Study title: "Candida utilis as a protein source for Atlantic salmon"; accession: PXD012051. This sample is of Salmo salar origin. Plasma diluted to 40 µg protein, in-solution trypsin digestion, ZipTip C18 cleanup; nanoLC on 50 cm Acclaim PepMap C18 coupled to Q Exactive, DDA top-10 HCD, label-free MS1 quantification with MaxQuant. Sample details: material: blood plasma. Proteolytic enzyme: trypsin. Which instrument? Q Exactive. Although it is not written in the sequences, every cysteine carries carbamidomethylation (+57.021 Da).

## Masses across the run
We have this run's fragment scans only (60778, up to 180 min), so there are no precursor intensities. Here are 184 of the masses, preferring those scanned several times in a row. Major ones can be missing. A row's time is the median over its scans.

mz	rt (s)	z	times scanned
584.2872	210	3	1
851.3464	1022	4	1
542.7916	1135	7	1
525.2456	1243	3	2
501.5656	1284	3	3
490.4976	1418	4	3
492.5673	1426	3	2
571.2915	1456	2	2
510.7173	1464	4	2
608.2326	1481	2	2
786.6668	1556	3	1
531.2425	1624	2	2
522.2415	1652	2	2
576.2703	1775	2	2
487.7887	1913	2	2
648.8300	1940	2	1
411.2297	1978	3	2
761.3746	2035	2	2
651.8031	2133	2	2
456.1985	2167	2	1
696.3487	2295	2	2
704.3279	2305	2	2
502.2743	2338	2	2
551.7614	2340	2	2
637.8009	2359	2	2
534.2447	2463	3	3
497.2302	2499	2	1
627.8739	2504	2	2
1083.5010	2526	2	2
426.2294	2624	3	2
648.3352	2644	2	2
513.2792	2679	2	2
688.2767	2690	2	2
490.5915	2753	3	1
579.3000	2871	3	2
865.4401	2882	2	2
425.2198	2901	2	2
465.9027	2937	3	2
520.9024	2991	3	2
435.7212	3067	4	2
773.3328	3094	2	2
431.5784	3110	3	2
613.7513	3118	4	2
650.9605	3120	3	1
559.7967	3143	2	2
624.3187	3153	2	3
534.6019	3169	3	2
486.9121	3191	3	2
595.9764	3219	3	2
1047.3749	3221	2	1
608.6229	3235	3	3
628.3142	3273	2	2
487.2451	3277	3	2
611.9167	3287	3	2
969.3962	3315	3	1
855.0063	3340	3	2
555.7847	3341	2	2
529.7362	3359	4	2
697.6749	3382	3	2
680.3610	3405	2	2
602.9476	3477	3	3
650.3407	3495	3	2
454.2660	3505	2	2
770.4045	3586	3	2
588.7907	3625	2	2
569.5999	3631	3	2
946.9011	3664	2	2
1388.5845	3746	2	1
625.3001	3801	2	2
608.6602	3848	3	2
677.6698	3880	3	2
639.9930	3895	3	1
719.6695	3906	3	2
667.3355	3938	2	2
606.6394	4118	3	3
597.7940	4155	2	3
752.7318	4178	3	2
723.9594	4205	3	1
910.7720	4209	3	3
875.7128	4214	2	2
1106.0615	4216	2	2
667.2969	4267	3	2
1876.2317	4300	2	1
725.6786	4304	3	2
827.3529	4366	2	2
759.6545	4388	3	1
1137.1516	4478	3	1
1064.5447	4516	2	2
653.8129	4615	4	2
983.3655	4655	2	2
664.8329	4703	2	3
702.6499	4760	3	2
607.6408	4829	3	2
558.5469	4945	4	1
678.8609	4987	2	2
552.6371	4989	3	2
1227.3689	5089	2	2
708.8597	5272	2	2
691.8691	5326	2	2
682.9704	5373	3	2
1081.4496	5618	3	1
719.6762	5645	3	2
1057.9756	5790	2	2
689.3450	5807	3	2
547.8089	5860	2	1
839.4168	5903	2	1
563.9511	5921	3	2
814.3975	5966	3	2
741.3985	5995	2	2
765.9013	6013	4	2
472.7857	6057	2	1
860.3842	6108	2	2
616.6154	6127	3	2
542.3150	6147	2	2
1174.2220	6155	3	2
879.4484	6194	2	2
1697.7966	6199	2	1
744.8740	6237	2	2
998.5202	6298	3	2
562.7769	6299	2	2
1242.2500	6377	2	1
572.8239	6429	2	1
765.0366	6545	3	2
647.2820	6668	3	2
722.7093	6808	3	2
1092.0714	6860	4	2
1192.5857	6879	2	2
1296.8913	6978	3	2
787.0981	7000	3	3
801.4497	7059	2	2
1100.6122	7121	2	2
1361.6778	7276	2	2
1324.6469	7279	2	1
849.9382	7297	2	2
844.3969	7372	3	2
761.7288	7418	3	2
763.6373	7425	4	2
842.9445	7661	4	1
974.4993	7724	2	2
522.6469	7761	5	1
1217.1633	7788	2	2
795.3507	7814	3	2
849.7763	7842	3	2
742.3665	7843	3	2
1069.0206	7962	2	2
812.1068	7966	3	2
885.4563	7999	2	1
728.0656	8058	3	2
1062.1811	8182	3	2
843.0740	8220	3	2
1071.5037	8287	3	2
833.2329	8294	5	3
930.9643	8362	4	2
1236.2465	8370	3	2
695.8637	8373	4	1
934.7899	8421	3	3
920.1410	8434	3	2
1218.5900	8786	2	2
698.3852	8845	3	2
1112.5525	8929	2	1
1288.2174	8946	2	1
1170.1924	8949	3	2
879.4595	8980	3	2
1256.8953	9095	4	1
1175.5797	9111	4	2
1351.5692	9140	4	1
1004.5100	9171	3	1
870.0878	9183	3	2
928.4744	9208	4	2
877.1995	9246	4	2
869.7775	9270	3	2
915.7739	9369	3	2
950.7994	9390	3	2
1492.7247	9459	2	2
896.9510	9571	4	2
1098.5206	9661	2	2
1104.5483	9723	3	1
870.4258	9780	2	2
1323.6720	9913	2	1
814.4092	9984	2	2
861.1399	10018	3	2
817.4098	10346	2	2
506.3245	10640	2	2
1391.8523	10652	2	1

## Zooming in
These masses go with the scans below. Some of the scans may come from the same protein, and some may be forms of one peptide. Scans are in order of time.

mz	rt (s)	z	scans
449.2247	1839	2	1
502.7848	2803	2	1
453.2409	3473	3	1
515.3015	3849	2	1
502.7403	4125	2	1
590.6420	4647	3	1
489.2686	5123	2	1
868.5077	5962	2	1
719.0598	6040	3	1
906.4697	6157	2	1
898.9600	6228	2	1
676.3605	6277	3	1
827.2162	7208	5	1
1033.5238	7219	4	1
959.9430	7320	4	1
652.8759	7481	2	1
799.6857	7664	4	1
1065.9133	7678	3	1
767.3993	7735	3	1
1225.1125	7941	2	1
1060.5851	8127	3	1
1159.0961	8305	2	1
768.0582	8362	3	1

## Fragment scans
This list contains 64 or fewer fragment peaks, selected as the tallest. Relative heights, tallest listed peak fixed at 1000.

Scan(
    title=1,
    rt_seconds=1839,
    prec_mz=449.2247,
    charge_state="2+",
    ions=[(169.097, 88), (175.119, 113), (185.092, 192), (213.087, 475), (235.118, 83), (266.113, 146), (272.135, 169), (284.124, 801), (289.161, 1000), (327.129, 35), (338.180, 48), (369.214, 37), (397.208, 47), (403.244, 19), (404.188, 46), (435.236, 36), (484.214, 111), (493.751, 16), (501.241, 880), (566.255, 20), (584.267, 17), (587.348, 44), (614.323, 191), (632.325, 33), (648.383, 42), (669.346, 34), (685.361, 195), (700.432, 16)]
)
Call: DPAIPDNR, 0.99
Fragment assignments: 169.097 is int. PA, 175.119 is y1, 185.092 is a2, 213.087 is b2, 266.113 is b3-H2O, 272.135 is y2-NH3, 284.124 is b3, 289.161 is y2, 327.129 is int. PDN, 369.214 is a4, 397.208 is b4, 404.188 is y3, 484.214 is y4-NH3, 501.241 is y4, 614.323 is y5, 685.361 is y6
Likely also present: HSLPPHPTHVLGEGHPPHVKA/5 at m/z 449.64, with 338.180 is b3, 435.236 is b4, 648.383 is y6, 669.346 is b6

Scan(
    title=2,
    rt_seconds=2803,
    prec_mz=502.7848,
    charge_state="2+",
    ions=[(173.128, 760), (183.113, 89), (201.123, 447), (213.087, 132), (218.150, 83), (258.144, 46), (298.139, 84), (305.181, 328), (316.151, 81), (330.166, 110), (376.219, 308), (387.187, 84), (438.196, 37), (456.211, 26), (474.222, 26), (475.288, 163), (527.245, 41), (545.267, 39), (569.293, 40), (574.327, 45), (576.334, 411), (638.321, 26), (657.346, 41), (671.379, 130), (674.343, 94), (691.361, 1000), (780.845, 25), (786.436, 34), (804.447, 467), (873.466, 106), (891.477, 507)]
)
Call: ISLN[Deamidated]TVASAK, 0.99
Fragment assignments: 173.128 is a2, 183.113 is b2-H2O, 201.123 is b2, 218.150 is y2, 258.144 is int. VAS, 298.139 is int. SLN[Deamidated]-H2O, 305.181 is y3, 316.151 is int. SLN[Deamidated], 330.166 is int. LN[Deamidated]T, 376.219 is y4, 387.187 is int. N[Deamidated]TVA, 475.288 is y5, 576.334 is y6, 691.361 is y7, 786.436 is y8-H2O, 804.447 is y8, 873.466 is y9-H2O, 891.477 is y9

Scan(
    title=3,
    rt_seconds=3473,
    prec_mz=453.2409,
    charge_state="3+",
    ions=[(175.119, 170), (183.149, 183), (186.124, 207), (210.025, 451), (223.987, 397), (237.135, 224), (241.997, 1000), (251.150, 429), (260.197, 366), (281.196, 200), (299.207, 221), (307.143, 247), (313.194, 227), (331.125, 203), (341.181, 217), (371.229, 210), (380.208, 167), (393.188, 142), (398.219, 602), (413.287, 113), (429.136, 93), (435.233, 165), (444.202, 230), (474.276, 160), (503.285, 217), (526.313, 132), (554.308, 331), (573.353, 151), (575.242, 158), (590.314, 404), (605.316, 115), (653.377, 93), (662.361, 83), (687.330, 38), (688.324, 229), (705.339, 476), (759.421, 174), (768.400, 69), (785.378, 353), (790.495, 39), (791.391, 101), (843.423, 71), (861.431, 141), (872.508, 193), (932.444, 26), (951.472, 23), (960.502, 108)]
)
Call: FLHVGVDSNELK, 0.99
Fragment assignments: 260.197 is y2, 331.125 is int. SNE, 371.229 is y3-H2O, 380.208 is b3-H2O, 398.219 is b3, 503.285 is y4, 526.313 is a5, 554.308 is b5, 590.314 is y5, 653.377 is b6, 687.330 is y6-H2O, 705.339 is y6, 768.400 is b7, 843.423 is y8-H2O, 861.431 is y8, 951.472 is b9-H2O, 960.502 is y9

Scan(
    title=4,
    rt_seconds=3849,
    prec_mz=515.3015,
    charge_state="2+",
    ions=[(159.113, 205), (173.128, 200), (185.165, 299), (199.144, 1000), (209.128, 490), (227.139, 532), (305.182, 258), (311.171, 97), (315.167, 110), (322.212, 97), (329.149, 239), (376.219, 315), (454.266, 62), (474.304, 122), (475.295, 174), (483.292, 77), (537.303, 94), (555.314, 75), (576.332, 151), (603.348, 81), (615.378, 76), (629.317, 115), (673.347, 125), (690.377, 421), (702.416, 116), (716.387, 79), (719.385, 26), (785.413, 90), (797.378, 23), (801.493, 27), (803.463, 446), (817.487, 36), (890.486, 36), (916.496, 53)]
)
Relative to scan 2, this peptide measures about 25.03 Da heavier. Shared peaks include that scan's y3, y4 and y6.
Call: [Delta:H(2)C(2)]-ISLNTVASAK, 0.90
Fragment assignments: 199.144 is a2, 209.128 is b2-H2O, 227.139 is b2, 305.182 is y3, 315.167 is int. SLN, 322.212 is b3-H2O, 376.219 is y4, 454.266 is b4, 537.303 is b5-H2O, 555.314 is b5, 576.332 is y6, 673.347 is y7-NH3, 690.377 is y7, 803.463 is y8, 890.486 is y9

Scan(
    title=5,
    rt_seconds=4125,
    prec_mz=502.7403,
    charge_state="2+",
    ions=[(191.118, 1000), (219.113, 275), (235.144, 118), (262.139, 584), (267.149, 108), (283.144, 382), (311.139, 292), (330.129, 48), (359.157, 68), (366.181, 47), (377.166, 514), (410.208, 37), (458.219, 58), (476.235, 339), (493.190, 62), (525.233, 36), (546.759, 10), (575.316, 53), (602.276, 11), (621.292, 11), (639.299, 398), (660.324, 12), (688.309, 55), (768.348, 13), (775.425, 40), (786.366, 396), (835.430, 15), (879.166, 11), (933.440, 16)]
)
Call: AFFYVDDK, 0.99
Fragment assignments: 191.118 is a2, 219.113 is b2, 262.139 is y2, 283.144 is int. FY-CO, 311.139 is int. FY, 330.129 is int. VDD, 359.157 is y3-H2O, 366.181 is b3, 377.166 is y3, 410.208 is int. FYV, 476.235 is y4, 493.190 is int. YVDD, 525.233 is int. FYVD, 621.292 is y5-H2O, 639.299 is y5, 768.348 is y6-H2O, 786.366 is y6, 933.440 is y7

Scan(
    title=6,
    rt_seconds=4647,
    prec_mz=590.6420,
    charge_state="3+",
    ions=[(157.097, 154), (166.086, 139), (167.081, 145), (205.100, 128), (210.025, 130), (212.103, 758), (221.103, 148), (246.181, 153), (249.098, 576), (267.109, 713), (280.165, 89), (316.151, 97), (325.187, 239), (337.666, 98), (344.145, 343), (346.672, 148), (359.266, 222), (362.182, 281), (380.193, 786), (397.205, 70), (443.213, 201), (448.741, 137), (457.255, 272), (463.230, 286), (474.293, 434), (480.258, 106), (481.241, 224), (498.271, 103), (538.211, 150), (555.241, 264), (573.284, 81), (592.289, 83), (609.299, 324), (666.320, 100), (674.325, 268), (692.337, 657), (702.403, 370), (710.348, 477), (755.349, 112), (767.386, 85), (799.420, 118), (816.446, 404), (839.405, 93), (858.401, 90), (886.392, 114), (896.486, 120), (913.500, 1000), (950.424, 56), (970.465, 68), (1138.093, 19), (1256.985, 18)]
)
Call: EHITQTFPNIN[Deamidated]DLVK, 0.98
Fragment assignments: 212.103 is int. PN, 246.181 is y2, 249.098 is b2-H2O, 267.109 is b2, 325.187 is int. PNI, 344.145 is int. IN[Deamidated]D, 346.672 is b6-H2O(2+), 359.266 is y3, 362.182 is b3-H2O, 380.193 is b3, 443.213 is int. N[Deamidated]DLV, 448.741 is y8-NH3(2+), 457.255 is y8(2+), 463.230 is b4-H2O, 474.293 is y4, 480.258 is int. HITQ, 481.241 is b4, 555.241 is int. PNIN[Deamidated]D, 609.299 is b5, 692.337 is b6-H2O, 702.403 is y6, 710.348 is b6, 799.420 is y7-NH3, 816.446 is y7, 839.405 is b7-H2O, 913.500 is y8

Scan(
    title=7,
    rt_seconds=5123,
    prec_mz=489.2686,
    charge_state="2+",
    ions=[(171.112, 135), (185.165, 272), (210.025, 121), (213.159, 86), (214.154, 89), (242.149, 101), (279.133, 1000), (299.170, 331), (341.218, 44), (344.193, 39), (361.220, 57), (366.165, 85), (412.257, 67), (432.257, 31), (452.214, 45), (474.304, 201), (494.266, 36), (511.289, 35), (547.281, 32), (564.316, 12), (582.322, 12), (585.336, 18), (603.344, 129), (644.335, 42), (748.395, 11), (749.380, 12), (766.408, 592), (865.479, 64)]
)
Call: GIQIVTSPY, 0.99
Fragment assignments: 171.112 is b2, 185.165 is int. IV-CO, 213.159 is int. IV, 214.154 is int. IQ-CO, 242.149 is int. IQ, 279.133 is y2, 299.170 is b3, 341.218 is int. QIV, 366.165 is y3, 412.257 is b4

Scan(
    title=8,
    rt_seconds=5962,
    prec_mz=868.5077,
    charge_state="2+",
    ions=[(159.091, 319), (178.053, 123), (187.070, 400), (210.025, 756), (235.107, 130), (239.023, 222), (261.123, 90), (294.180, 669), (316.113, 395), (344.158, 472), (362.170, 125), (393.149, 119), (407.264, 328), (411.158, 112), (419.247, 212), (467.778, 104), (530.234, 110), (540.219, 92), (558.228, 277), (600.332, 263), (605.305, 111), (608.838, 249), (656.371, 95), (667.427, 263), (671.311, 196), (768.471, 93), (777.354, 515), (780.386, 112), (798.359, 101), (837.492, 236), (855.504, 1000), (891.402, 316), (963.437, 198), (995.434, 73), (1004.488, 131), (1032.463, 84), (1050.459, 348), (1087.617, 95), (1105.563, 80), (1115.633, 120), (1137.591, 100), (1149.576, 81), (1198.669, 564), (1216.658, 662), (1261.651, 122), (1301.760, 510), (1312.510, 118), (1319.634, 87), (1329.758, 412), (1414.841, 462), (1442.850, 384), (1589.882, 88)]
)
Call: RGIQIVTSPYTILFK, 0.99
Fragment assignments: 261.123 is int. PY, 294.180 is y2, 344.158 is int. PYT-H2O, 362.170 is int. PYT, 407.264 is y3, 419.247 is b8-H2O(2+), 467.778 is b9-H2O(2+), 600.332 is b11-NH3(2+), 608.838 is b11(2+), 656.371 is b12-H2O(2+), 667.427 is b6, 768.471 is b7, 837.492 is b8-H2O, 855.504 is b8, 1115.633 is b10, 1198.669 is b11-H2O, 1216.658 is b11, 1301.760 is a12, 1329.758 is b12, 1414.841 is a13, 1442.850 is b13, 1589.882 is b14

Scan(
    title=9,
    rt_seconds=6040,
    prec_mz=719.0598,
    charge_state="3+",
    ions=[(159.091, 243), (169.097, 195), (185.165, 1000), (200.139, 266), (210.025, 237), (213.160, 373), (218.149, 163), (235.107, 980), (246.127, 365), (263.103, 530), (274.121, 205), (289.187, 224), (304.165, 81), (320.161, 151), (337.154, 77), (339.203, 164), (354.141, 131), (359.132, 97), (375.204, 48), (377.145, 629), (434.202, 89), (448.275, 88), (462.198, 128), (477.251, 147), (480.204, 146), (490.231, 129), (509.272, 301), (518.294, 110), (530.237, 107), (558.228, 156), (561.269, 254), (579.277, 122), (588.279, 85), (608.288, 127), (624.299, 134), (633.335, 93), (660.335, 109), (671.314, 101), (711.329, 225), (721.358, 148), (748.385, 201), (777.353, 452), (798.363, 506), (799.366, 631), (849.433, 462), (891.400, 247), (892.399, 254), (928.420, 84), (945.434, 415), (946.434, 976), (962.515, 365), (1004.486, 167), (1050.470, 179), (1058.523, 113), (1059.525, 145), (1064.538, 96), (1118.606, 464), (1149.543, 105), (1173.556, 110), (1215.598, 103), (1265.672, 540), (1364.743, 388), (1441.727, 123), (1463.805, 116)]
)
Call: IVTGTGYVVFGVITTENEKK, 0.90
Fragment assignments: 185.165 is a2, 213.160 is b2, 304.165 is int. VFG, 320.161 is int. GYV, 518.294 is y4, 633.335 is y11(2+), 748.385 is y6, 849.433 is y7, 962.515 is y8, 1118.606 is y10, 1265.672 is y11, 1364.743 is y12, 1463.805 is y13
Likely also present: DFNLFSSDGYAAK/2 at m/z 717.83, with 218.149 is y2, 263.103 is b2, 289.187 is y3, 377.145 is b3, 490.231 is b4, 509.272 is y5, 624.299 is y6, 711.329 is y7, 798.363 is y8, 945.434 is y9

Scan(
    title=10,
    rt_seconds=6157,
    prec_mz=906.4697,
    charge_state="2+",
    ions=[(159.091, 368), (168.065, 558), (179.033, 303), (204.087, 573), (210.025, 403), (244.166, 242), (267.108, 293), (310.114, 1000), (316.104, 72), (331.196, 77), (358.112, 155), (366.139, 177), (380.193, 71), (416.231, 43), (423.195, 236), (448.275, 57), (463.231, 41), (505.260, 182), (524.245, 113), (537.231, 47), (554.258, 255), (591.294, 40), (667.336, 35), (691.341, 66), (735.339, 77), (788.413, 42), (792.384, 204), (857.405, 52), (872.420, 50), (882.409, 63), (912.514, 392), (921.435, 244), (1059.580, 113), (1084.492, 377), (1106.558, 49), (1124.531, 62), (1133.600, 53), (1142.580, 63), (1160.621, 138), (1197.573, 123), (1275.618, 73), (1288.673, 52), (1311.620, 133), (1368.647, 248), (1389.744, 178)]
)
Call: [Carbamyl]-EHITQTFPNINDLVK, 0.35
Fragment assignments: 310.114 is b2, 423.195 is b3, 524.245 is b4, 554.258 is int. PNIND, 667.336 is int. PNINDL, 735.339 is b6-H2O, 882.409 is b7-H2O, 912.514 is y8, 1059.580 is y9, 1160.621 is y10, 1288.673 is y11, 1389.744 is y12

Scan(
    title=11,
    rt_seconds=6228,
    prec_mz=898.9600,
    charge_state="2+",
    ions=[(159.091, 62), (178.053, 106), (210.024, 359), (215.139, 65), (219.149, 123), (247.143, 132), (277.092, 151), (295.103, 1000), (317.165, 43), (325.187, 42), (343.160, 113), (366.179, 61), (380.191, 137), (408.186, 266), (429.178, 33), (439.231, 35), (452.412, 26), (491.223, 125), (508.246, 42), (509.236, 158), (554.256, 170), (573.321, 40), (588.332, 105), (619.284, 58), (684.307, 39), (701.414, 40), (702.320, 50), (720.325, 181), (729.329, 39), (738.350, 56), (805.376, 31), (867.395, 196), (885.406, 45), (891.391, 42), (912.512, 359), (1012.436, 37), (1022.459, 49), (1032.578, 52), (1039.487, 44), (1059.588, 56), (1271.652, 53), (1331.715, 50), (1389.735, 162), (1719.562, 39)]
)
Call: [Formyl]-EHITQTFPNINDLVK, 0.85
Fragment assignments: 215.139 is int. IT, 277.092 is b2-H2O, 295.103 is b2, 325.187 is int. PNI, 343.160 is int. IND, 380.191 is a3, 408.186 is b3, 439.231 is int. PNIN, 491.223 is b4-H2O, 509.236 is b4, 554.256 is int. PNIND, 588.332 is y5, 619.284 is b5-H2O, 701.414 is y6, 720.325 is b6-H2O, 738.350 is b6, 867.395 is b7-H2O, 885.406 is b7, 912.512 is y8, 1059.588 is y9, 1271.652 is y11-NH3, 1389.735 is y12

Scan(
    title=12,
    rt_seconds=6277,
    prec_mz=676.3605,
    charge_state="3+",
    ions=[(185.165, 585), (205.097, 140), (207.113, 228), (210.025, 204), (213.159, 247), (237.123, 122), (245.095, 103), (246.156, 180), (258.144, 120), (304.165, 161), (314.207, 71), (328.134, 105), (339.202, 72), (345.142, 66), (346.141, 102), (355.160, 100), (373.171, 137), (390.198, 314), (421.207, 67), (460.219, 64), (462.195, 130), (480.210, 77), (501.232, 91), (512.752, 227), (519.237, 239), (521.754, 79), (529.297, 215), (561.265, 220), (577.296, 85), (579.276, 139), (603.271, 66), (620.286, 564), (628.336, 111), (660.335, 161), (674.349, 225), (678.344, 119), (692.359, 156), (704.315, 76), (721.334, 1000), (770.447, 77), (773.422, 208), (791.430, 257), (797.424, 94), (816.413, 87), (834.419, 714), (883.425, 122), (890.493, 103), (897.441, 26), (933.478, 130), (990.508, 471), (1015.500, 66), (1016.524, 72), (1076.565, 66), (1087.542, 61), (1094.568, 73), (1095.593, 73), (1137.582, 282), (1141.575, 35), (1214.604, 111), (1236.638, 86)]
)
Against scan 9, this peptide measures about 128.10 Da lighter. Recurring here: that scan's b2. Shifted by that mass: that scan's y4 to 390.198 (y3 here), y6 to 620.286 (y5 here), y7 to 721.334 (y6 here), y8 to 834.419 (y7 here), y10 to 990.508 (y9 here).
Call: IVTGTGYVVFGVITTENEK, 0.99
Fragment assignments: 185.165 is a2, 205.097 is int. FG, 213.159 is b2, 258.144 is y2-H2O, 304.165 is int. VFG, 314.207 is b3, 345.142 is int. TEN, 373.171 is y3-NH3, 390.198 is y3, 421.207 is int. TGYV, 501.232 is y4-H2O, 519.237 is y4, 529.297 is b6, 620.286 is y5, 674.349 is b7-H2O, 692.359 is b7, 704.315 is y6-NH3, 721.334 is y6, 773.422 is b8-H2O, 791.430 is b8, 816.413 is y7-H2O, 834.419 is y7, 890.493 is b9, 933.478 is y8, 990.508 is y9, 1076.565 is b11-H2O, 1137.582 is y10, 1236.638 is y11

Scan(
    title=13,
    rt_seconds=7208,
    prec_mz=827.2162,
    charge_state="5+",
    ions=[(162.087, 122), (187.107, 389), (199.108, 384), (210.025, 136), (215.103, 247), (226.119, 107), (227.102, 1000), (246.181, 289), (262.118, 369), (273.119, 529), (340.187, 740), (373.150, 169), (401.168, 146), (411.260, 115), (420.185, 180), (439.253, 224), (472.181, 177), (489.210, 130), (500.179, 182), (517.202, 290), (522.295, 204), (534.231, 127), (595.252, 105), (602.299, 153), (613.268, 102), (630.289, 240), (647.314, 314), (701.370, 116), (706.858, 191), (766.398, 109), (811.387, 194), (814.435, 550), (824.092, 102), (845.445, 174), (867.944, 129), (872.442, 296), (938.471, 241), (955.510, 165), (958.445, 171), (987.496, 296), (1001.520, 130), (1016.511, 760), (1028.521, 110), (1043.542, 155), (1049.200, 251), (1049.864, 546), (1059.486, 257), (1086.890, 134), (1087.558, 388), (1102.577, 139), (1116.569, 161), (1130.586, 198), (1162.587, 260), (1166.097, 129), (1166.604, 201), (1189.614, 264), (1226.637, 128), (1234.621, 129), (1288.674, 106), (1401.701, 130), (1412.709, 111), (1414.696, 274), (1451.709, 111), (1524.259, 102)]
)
Call: SGQFNLPEIVSFGTWHVVTRFQSTPQKTFSSDFEVK at M+1, 0.90
Fragment assignments: 246.181 is y2, 273.119 is b3, 340.187 is int. LPE, 420.185 is b4, 439.253 is int. PEIV, 517.202 is b5-NH3, 522.295 is y4, 534.231 is b5, 630.289 is b6-NH3, 647.314 is b6, 706.858 is y12(2+), 811.387 is y7, 938.471 is y16(2+), 958.445 is y8, 1016.511 is y17(2+), 1049.200 is y27(3+), 1059.486 is y9, 1086.890 is y28(3+), 1116.569 is y19(2+), 1166.097 is y20(2+), 1166.604 is y20(2+) isotope, 1234.621 is y21(2+), 1412.709 is y12

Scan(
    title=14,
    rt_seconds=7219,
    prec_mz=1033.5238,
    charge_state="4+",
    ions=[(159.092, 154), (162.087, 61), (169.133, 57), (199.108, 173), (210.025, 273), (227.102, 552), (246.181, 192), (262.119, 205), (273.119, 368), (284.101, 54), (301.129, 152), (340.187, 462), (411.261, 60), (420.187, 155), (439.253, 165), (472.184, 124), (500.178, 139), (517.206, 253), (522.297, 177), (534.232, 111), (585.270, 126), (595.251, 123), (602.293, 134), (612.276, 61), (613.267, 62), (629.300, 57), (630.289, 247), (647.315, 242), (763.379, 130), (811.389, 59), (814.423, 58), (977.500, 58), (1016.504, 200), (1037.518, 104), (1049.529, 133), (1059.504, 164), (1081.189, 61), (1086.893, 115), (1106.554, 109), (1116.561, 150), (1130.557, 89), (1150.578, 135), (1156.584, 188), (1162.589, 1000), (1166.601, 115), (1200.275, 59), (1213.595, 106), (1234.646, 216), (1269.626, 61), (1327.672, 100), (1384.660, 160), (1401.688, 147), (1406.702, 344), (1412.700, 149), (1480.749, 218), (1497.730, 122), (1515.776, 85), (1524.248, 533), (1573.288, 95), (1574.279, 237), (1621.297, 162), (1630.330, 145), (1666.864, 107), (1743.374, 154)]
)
Call: SGQFNLPEIVSFGTWHVVTRFQSTPQKTFSSDFEVK, 0.90
Fragment assignments: 159.092 is imm W, 246.181 is y2, 273.119 is b3, 340.187 is int. LPE, 420.187 is b4, 439.253 is int. PEIV, 517.206 is b5-NH3, 522.297 is y4, 534.232 is b5, 629.300 is b6-H2O, 630.289 is b6-NH3, 647.315 is b6, 811.389 is y7, 1016.504 is y17(2+), 1059.504 is y9, 1086.893 is y28(3+), 1116.561 is y19(2+), 1234.646 is y21(2+), 1327.672 is y22(2+), 1406.702 is y24(2+), 1412.700 is y12, 1573.288 is y27(2+), 1621.297 is y28-NH3(2+)

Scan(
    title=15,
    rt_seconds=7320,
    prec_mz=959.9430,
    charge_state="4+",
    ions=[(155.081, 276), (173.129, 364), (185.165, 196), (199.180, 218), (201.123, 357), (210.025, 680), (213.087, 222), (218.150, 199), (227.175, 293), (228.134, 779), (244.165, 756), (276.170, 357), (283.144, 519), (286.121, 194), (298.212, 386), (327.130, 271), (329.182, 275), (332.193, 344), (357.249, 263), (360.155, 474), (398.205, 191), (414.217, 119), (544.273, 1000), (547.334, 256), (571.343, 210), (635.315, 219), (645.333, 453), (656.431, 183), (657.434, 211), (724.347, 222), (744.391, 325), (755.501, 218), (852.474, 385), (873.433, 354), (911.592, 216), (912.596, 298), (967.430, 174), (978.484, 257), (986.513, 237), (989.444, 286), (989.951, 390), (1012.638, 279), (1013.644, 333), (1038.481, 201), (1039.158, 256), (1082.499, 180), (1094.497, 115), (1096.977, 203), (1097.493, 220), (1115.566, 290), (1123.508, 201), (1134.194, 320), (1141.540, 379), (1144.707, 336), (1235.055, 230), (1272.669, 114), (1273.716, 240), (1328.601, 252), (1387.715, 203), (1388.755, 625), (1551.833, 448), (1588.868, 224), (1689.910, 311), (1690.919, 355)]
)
Call: YFKPGMPFDVSVYITNPDNSPASGVEIEVTPDNAK, carrying a calcium ion in place of two protons (+37.947 Da) at an undetermined site, 0.40
Fragment assignments: 201.123 is y2-NH3, 218.150 is y2, 283.144 is a2, 286.121 is int. PGM, 327.130 is int. PDN, 329.182 is int. ITN, 332.193 is y3, 360.155 is int. PFD, 414.217 is int. KPGM, 544.273 is y5, 635.315 is b11(2+), 724.347 is b6, 744.391 is y7, 873.433 is y8, 986.513 is y9, 989.444 is y19(2+), 989.951 is y19(2+) isotope, 1096.977 is y21(2+), 1115.566 is y10, 1235.055 is y23(2+)

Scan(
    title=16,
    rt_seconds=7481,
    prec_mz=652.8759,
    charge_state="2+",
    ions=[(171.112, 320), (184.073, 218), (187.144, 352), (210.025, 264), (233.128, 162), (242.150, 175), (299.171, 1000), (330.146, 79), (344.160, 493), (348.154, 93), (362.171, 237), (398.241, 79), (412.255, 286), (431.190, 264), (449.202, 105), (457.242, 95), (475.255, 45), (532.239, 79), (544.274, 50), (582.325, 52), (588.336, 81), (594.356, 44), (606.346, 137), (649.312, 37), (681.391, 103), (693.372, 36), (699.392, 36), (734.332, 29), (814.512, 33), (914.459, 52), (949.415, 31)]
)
Compared with scan 7, this peptide measures about 327.21 Da heavier. The peaks in common include that scan's b2, b3 and b4. Shifted by that mass: scan 7's y2 to 606.346 (y5 here), y3 to 693.372 (y6 here).
Call: GIQIVTSPYTIL, 0.90
Fragment assignments: 171.112 is b2, 242.150 is int. IQ, 299.171 is b3, 330.146 is int. SPY-H2O, 344.160 is int. PYT-H2O, 348.154 is int. SPY, 362.171 is int. PYT, 412.255 is b4, 449.202 is int. TSPY, 475.255 is int. PYTI, 588.336 is y5-H2O, 594.356 is b6-H2O, 606.346 is y5, 681.391 is b7-H2O, 693.372 is y6, 699.392 is b7

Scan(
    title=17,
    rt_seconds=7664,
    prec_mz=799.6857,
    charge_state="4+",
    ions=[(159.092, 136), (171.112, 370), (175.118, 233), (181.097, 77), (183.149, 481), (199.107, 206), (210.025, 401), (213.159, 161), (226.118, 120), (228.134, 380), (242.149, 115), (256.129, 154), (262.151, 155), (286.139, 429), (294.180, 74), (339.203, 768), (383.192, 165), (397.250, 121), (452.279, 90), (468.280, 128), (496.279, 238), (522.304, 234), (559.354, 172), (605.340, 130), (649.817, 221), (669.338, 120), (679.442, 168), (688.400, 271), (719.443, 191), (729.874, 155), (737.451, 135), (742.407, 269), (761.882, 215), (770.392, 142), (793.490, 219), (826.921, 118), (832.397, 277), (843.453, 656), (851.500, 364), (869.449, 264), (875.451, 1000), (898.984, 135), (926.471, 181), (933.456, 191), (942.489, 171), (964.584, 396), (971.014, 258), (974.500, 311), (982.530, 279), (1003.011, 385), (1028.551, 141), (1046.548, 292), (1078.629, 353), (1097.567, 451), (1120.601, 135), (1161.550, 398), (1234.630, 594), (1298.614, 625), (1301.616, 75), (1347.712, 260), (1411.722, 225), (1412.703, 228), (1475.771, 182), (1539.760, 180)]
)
Call: IGDPIKINLNLGPTPIQIHDLTYM[Oxidation]FLSR, 0.99
Fragment assignments: 171.112 is b2, 175.118 is y1, 181.097 is int. PT-H2O, 199.107 is int. PT, 228.134 is int. IN, 242.149 is int. IQ, 256.129 is int. GPT, 262.151 is y2, 286.139 is b3, 339.203 is int. PIQ, 383.192 is b4, 468.280 is a5, 496.279 is b5, 522.304 is y4, 605.340 is y5-CH4SO, 649.817 is y10(2+), 669.338 is y5, 719.443 is b7-H2O, 737.451 is b7, 761.882 is y12-NH3(2+), 770.392 is y12(2+), 826.921 is y13(2+), 832.397 is y6, 843.453 is y14-CH4SO(2+), 851.500 is b8, 869.449 is y7-CH4SO, 875.451 is y14(2+), 933.456 is y7, 964.584 is b9, 971.014 is y17-CH4SO(2+), 974.500 is y16(2+), 982.530 is y8-CH4SO, 1003.011 is y17(2+), 1046.548 is y8, 1078.629 is b10, 1097.567 is y9-CH4SO, 1161.550 is y9, 1298.614 is y10, 1347.712 is y11-CH4SO, 1411.722 is y11, 1475.771 is y12-CH4SO, 1539.760 is y12

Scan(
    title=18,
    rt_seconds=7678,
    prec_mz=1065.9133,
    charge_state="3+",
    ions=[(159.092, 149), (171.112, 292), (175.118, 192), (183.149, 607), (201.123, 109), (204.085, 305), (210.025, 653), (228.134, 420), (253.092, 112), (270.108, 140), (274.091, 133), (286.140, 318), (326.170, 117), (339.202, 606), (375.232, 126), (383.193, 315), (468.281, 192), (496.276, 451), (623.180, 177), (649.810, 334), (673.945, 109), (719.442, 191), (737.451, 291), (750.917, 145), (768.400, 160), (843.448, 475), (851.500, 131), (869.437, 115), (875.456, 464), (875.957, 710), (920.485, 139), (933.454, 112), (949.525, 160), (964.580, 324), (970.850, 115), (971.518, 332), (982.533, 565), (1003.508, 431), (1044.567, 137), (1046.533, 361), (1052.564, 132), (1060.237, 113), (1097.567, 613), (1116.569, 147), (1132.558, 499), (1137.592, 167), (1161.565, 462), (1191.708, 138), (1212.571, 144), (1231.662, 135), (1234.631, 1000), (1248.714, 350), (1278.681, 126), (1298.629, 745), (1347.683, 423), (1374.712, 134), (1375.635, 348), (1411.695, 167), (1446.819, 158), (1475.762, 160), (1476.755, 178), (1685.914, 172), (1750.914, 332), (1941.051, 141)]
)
Same neutral mass as scan 17, at another charge and at about the same time. Shared peaks include scan 17's y1, y7, y8, y9, y10, y10(2+), y11 and y14(2+).
Call: IGDPIKINLNLGPTPIQIHDLTYM[Oxidation]FLSR, 0.99
Fragment assignments: 171.112 is b2, 175.118 is y1, 270.108 is int. GDP, 286.140 is b3, 326.170 is y5-H2O(2+), 339.202 is int. PIQ, 375.232 is y3, 383.193 is b4, 468.281 is a5, 496.276 is b5, 649.810 is y10(2+), 719.442 is b7-H2O, 737.451 is b7, 768.400 is y6-CH4SO, 843.448 is y14-CH4SO(2+), 851.500 is b8, 875.456 is y14(2+), 875.957 is y14(2+) isotope, 933.454 is y7, 964.580 is b9, 982.533 is y8-CH4SO, 1046.533 is y8, 1060.237 is precursor-NH3(3+), 1097.567 is y9-CH4SO, 1116.569 is y19(2+), 1161.565 is y9, 1191.708 is b11, 1248.714 is b12, 1298.629 is y10, 1411.695 is y11, 1446.819 is b14, 1475.762 is y12-CH4SO, 1476.755 is y12-CH4SO isotope

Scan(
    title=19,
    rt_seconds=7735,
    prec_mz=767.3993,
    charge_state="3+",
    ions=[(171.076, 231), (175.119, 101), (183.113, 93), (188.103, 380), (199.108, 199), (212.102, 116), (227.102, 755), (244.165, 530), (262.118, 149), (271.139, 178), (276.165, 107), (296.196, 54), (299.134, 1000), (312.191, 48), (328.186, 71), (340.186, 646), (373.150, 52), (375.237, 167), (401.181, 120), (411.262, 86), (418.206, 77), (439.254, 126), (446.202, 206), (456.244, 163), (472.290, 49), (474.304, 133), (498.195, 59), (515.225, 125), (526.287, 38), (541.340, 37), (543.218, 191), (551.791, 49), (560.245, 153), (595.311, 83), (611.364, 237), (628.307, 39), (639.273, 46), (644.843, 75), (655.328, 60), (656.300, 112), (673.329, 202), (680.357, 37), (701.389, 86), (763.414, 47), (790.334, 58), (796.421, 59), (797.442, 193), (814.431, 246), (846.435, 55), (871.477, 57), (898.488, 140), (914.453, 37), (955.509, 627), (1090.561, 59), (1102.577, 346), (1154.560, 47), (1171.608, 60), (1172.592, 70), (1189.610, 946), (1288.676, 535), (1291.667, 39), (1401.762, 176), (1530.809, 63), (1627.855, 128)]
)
Call: [Delta:H(2)C(2)]-SGQFNLPEIVSFGTWHVVTR, 0.85
Fragment assignments: 171.076 is b2, 175.119 is y1, 199.108 is int. PE-CO, 227.102 is int. PE, 262.118 is int. FN, 271.139 is a3, 276.165 is y2, 299.134 is b3, 340.186 is int. LPE, 375.237 is y3, 418.206 is a4, 439.254 is int. PEIV, 446.202 is b4, 474.304 is y4, 526.287 is int. PEIVS, 543.218 is b5-NH3, 551.791 is y9(2+), 560.245 is b5, 595.311 is y10(2+), 611.364 is y5, 644.843 is y11(2+), 656.300 is b6-NH3, 673.329 is b6, 701.389 is y12(2+), 797.442 is y6, 814.431 is y14(2+), 898.488 is y7, 955.509 is y8, 1102.577 is y9, 1171.608 is y10-H2O, 1172.592 is y10-NH3, 1189.610 is y10, 1288.676 is y11, 1401.762 is y12, 1530.809 is y13, 1627.855 is y14

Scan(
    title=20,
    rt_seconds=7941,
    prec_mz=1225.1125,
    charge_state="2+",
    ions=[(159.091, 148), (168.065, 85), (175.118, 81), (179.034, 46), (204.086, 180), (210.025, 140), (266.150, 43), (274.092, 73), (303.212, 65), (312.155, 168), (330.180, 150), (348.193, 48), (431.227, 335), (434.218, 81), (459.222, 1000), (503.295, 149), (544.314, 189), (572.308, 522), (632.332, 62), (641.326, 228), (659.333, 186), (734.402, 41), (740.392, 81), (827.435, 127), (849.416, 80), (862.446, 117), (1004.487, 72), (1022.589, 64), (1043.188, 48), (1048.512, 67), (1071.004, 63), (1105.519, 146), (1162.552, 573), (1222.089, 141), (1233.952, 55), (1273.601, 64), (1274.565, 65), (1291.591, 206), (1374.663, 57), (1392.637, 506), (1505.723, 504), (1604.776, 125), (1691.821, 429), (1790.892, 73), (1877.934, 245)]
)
Call: [Gln->pyro-Glu]-QSIFISVSVLTEGGGEMVEAEKR, 0.99
Fragment assignments: 175.118 is y1, 303.212 is y2, 312.155 is b3, 330.180 is int. SIF-H2O, 348.193 is int. SIF, 431.227 is a4, 459.222 is b4, 503.295 is y4, 544.314 is a5, 572.308 is b5, 632.332 is y5, 641.326 is b6-H2O, 659.333 is b6, 740.392 is b7-H2O, 827.435 is b8-H2O, 862.446 is y7, 1048.512 is y9, 1105.519 is y10, 1162.552 is y11, 1273.601 is y12-H2O, 1274.565 is y12-NH3, 1291.591 is y12, 1392.637 is y13, 1505.723 is y14, 1604.776 is y15, 1691.821 is y16, 1790.892 is y17, 1877.934 is y18

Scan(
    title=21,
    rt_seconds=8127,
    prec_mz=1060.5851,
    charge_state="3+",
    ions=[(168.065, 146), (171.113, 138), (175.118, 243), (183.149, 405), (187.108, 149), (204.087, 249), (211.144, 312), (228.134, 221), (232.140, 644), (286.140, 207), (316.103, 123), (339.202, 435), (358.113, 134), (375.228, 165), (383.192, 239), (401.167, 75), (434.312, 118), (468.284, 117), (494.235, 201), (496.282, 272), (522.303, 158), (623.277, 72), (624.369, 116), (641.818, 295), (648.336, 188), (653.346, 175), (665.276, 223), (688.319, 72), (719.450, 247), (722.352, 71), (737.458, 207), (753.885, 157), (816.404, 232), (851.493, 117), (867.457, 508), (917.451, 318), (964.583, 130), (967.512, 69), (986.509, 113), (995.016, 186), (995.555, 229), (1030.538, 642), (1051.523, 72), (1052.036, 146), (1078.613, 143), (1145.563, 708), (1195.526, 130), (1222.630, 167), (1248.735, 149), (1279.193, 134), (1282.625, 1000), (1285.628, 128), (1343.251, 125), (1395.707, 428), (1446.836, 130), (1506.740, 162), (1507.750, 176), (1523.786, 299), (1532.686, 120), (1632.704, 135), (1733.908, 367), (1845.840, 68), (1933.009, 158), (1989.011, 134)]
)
Relative to scan 17, the neutral mass is about 15.98 Da lighter. Recurring here: scan 17's b4, b5, b7, b8, b9, b10, y1 and y4. Moved by the same mass, divided by the ion's charge: that scan's y5 to 653.346, y6 to 816.404, y9 to 1145.563, y10 to 1282.625, y10(2+) to 641.818.
Call: IGDPIKINLNLGPTPIQIHDLTYMFLSR, 0.99
Fragment assignments: 171.113 is b2, 175.118 is y1, 183.149 is int. PI-CO, 211.144 is int. PI, 228.134 is int. IN, 286.140 is b3, 339.202 is int. PIQ, 375.228 is y3, 383.192 is b4, 468.284 is a5, 494.235 is int. QIHD, 496.282 is b5, 522.303 is y4, 624.369 is b6, 641.818 is y10(2+), 653.346 is y5, 719.450 is b7-H2O, 737.458 is b7, 753.885 is y12-NH3(2+), 816.404 is y6, 851.493 is b8, 867.457 is y14(2+), 917.451 is y7, 964.583 is b9, 986.509 is y17-NH3(2+), 995.016 is y17(2+), 1030.538 is y8, 1078.613 is b10, 1145.563 is y9, 1248.735 is b12, 1282.625 is y10, 1395.707 is y11, 1446.836 is b14, 1506.740 is y12-NH3, 1507.750 is y12-NH3 isotope, 1523.786 is y12, 1733.908 is y14, 1989.011 is y17

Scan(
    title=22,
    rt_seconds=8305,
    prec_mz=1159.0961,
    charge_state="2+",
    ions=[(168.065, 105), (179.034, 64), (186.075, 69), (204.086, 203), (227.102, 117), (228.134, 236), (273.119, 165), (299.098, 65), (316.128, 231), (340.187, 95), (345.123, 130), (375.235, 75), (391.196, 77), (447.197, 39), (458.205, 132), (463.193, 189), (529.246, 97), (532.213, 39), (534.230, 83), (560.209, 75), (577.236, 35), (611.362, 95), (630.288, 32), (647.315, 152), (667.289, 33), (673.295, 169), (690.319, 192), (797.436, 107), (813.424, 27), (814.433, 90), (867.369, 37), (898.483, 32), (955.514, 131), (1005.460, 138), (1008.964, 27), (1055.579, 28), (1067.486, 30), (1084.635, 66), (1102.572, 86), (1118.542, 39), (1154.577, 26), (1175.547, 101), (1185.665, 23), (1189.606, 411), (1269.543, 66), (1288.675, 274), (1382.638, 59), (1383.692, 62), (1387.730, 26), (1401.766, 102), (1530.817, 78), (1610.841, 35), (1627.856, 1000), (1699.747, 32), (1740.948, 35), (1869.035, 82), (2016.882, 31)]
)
Relative to scan 19, the neutral mass is about 17.00 Da heavier. Shared peaks include that scan's y8, y9, y10, y11, y12, y13, y14 and y14(2+). Shifted by that mass: scan 19's b3 to 316.128, b4 to 463.193, b5 to 577.236, b6 to 690.319.
Call: [Carbamyl]-SGQFNLPEIVSFGTWHVVTR, 0.70
Fragment assignments: 227.102 is int. PE, 228.134 is int. NL, 299.098 is b3-NH3, 316.128 is b3, 340.187 is int. LPE, 375.235 is y3, 391.196 is int. VSFG, 447.197 is int. GQFN, 463.193 is b4, 560.209 is b5-NH3, 577.236 is b5, 611.362 is y5, 673.295 is b6-NH3, 690.319 is b6, 797.436 is y6, 814.433 is y14(2+), 898.483 is y7, 955.514 is y8, 1102.572 is y9, 1189.606 is y10, 1288.675 is y11, 1401.766 is y12, 1530.817 is y13, 1610.841 is y14-NH3, 1627.856 is y14, 1740.948 is y15

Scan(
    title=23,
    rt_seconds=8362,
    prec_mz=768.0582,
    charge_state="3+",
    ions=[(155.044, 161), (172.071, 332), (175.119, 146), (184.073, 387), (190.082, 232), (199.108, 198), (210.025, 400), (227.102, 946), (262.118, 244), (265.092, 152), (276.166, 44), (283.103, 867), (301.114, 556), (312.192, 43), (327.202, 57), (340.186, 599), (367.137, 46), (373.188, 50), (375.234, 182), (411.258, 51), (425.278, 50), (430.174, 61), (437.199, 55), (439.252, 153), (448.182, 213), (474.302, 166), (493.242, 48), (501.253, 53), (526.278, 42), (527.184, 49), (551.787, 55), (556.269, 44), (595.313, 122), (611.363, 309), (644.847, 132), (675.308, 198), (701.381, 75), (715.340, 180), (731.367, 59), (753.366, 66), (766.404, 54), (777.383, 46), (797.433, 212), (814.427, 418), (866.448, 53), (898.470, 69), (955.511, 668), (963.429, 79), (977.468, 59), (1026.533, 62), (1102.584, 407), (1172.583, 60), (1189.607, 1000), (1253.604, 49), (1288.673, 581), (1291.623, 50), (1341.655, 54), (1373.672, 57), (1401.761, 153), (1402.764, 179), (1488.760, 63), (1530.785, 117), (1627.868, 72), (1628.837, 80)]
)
Relative to scan 19, the neutral mass is about 1.98 Da heavier. Shared peaks include that scan's y10(2+), y11, y11(2+), y12, y12(2+), y13, y14 and y14(2+). Moved by the same mass: scan 19's b3 to 301.114, b4 to 448.182, b6 to 675.308.
Call: [Formyl]-SGQFNLPEIVSFGTWHVVTR, 0.80; or S[Formyl]GQFNLPEIVSFGTWHVVTR, 0.10
Fragment assignments (first sequence): 155.044 is b2-H2O, 175.119 is y1, 199.108 is int. PE-CO, 227.102 is int. PE, 262.118 is int. FN, 276.166 is y2, 283.103 is b3-H2O, 301.114 is b3, 340.186 is int. LPE, 375.234 is y3, 430.174 is b4-H2O, 439.252 is int. PEIV, 448.182 is b4, 474.302 is y4, 551.787 is y9(2+), 595.313 is y10(2+), 611.363 is y5, 644.847 is y11(2+), 675.308 is b6, 701.381 is y12(2+), 797.433 is y6, 814.427 is y14(2+), 955.511 is y8, 1102.584 is y9, 1172.583 is y10-NH3, 1189.607 is y10, 1288.673 is y11, 1401.761 is y12, 1402.764 is y12 isotope, 1530.785 is y13, 1627.868 is y14

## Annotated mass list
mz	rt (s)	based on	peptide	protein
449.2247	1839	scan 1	DPAIPDNR	Complement C3 (A0A1S3QRL5)
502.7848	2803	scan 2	ISLN[Deamidated]TVASAK	Complement C3 (A0A1S3QRL5)
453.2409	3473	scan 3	FLHVGVDSNELK	Complement C3 (A0A1S3QRL5)
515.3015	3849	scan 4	[Delta:H(2)C(2)]-ISLNTVASAK	Complement C3 (A0A1S3QRL5)
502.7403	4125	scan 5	AFFYVDDK	Complement C3 (A0A1S3QRL5)
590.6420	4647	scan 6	EHITQTFPNIN[Deamidated]DLVK	Complement C3 (A0A1S3QRL5)
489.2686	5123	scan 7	GIQIVTSPY	Complement C3 (A0A1S3QRL5)
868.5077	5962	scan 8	RGIQIVTSPYTILFK	Complement C3 (A0A1S3QRL5)
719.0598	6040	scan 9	IVTGTGYVVFGVITTENEKK	Complement C3 (A0A1S3QRL5)
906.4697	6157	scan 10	[Carbamyl]-EHITQTFPNINDLVK (only a guess)	Complement C3 (A0A1S3QRL5), if the peptide is right
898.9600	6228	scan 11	[Formyl]-EHITQTFPNINDLVK	Complement C3 (A0A1S3QRL5)
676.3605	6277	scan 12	IVTGTGYVVFGVITTENEK	Complement C3 (A0A1S3QRL5)
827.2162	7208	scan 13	SGQFNLPEIVSFGTWHVVTRFQSTPQKTFSSDFEVK at M+1	Complement C3 (A0A1S3QRL5)
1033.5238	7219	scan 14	SGQFNLPEIVSFGTWHVVTRFQSTPQKTFSSDFEVK	Complement C3 (A0A1S3QRL5)
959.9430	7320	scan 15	YFKPGMPFDVSVYITNPDNSPASGVEIEVTPDNAK plus a calcium ion in place of two protons (+37.947 Da), site not determined (only a guess)	Complement C3 (A0A1S3QRL5), if the peptide is right
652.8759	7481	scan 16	GIQIVTSPYTIL	Complement C3 (A0A1S3QRL5)
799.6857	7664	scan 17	IGDPIKINLNLGPTPIQIHDLTYM[Oxidation]FLSR	Complement C3 (A0A1S3QRL5)
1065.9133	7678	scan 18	IGDPIKINLNLGPTPIQIHDLTYM[Oxidation]FLSR	Complement C3 (A0A1S3QRL5)
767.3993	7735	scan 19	[Delta:H(2)C(2)]-SGQFNLPEIVSFGTWHVVTR	Complement C3 (A0A1S3QRL5)
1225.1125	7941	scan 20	[Gln->pyro-Glu]-QSIFISVSVLTEGGGEMVEAEKR	Complement C3 (A0A1S3QRL5)
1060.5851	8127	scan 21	IGDPIKINLNLGPTPIQIHDLTYMFLSR	Complement C3 (A0A1S3QRL5)
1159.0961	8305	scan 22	[Carbamyl]-SGQFNLPEIVSFGTWHVVTR (uncertain)	Complement C3 (A0A1S3QRL5), if the peptide is right
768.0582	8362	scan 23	[Formyl]-SGQFNLPEIVSFGTWHVVTR (site uncertain)	Complement C3 (A0A1S3QRL5)

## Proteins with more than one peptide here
- Scans 1, 2, 3, 4, 5, 6, 7, 8, 9, 11, 12, 13, 14, 16, 17, 18, 19, 20, 21 and 23: 14 peptides of Complement C3 (LOC106595495, A0A1S3QRL5). These scans cover residues 205-240, 256-263, 278-297, 320-371, 421-430, 440-447 and 465-504 of its 1664 residues. Scans 10, 15 and 22 may belong here too.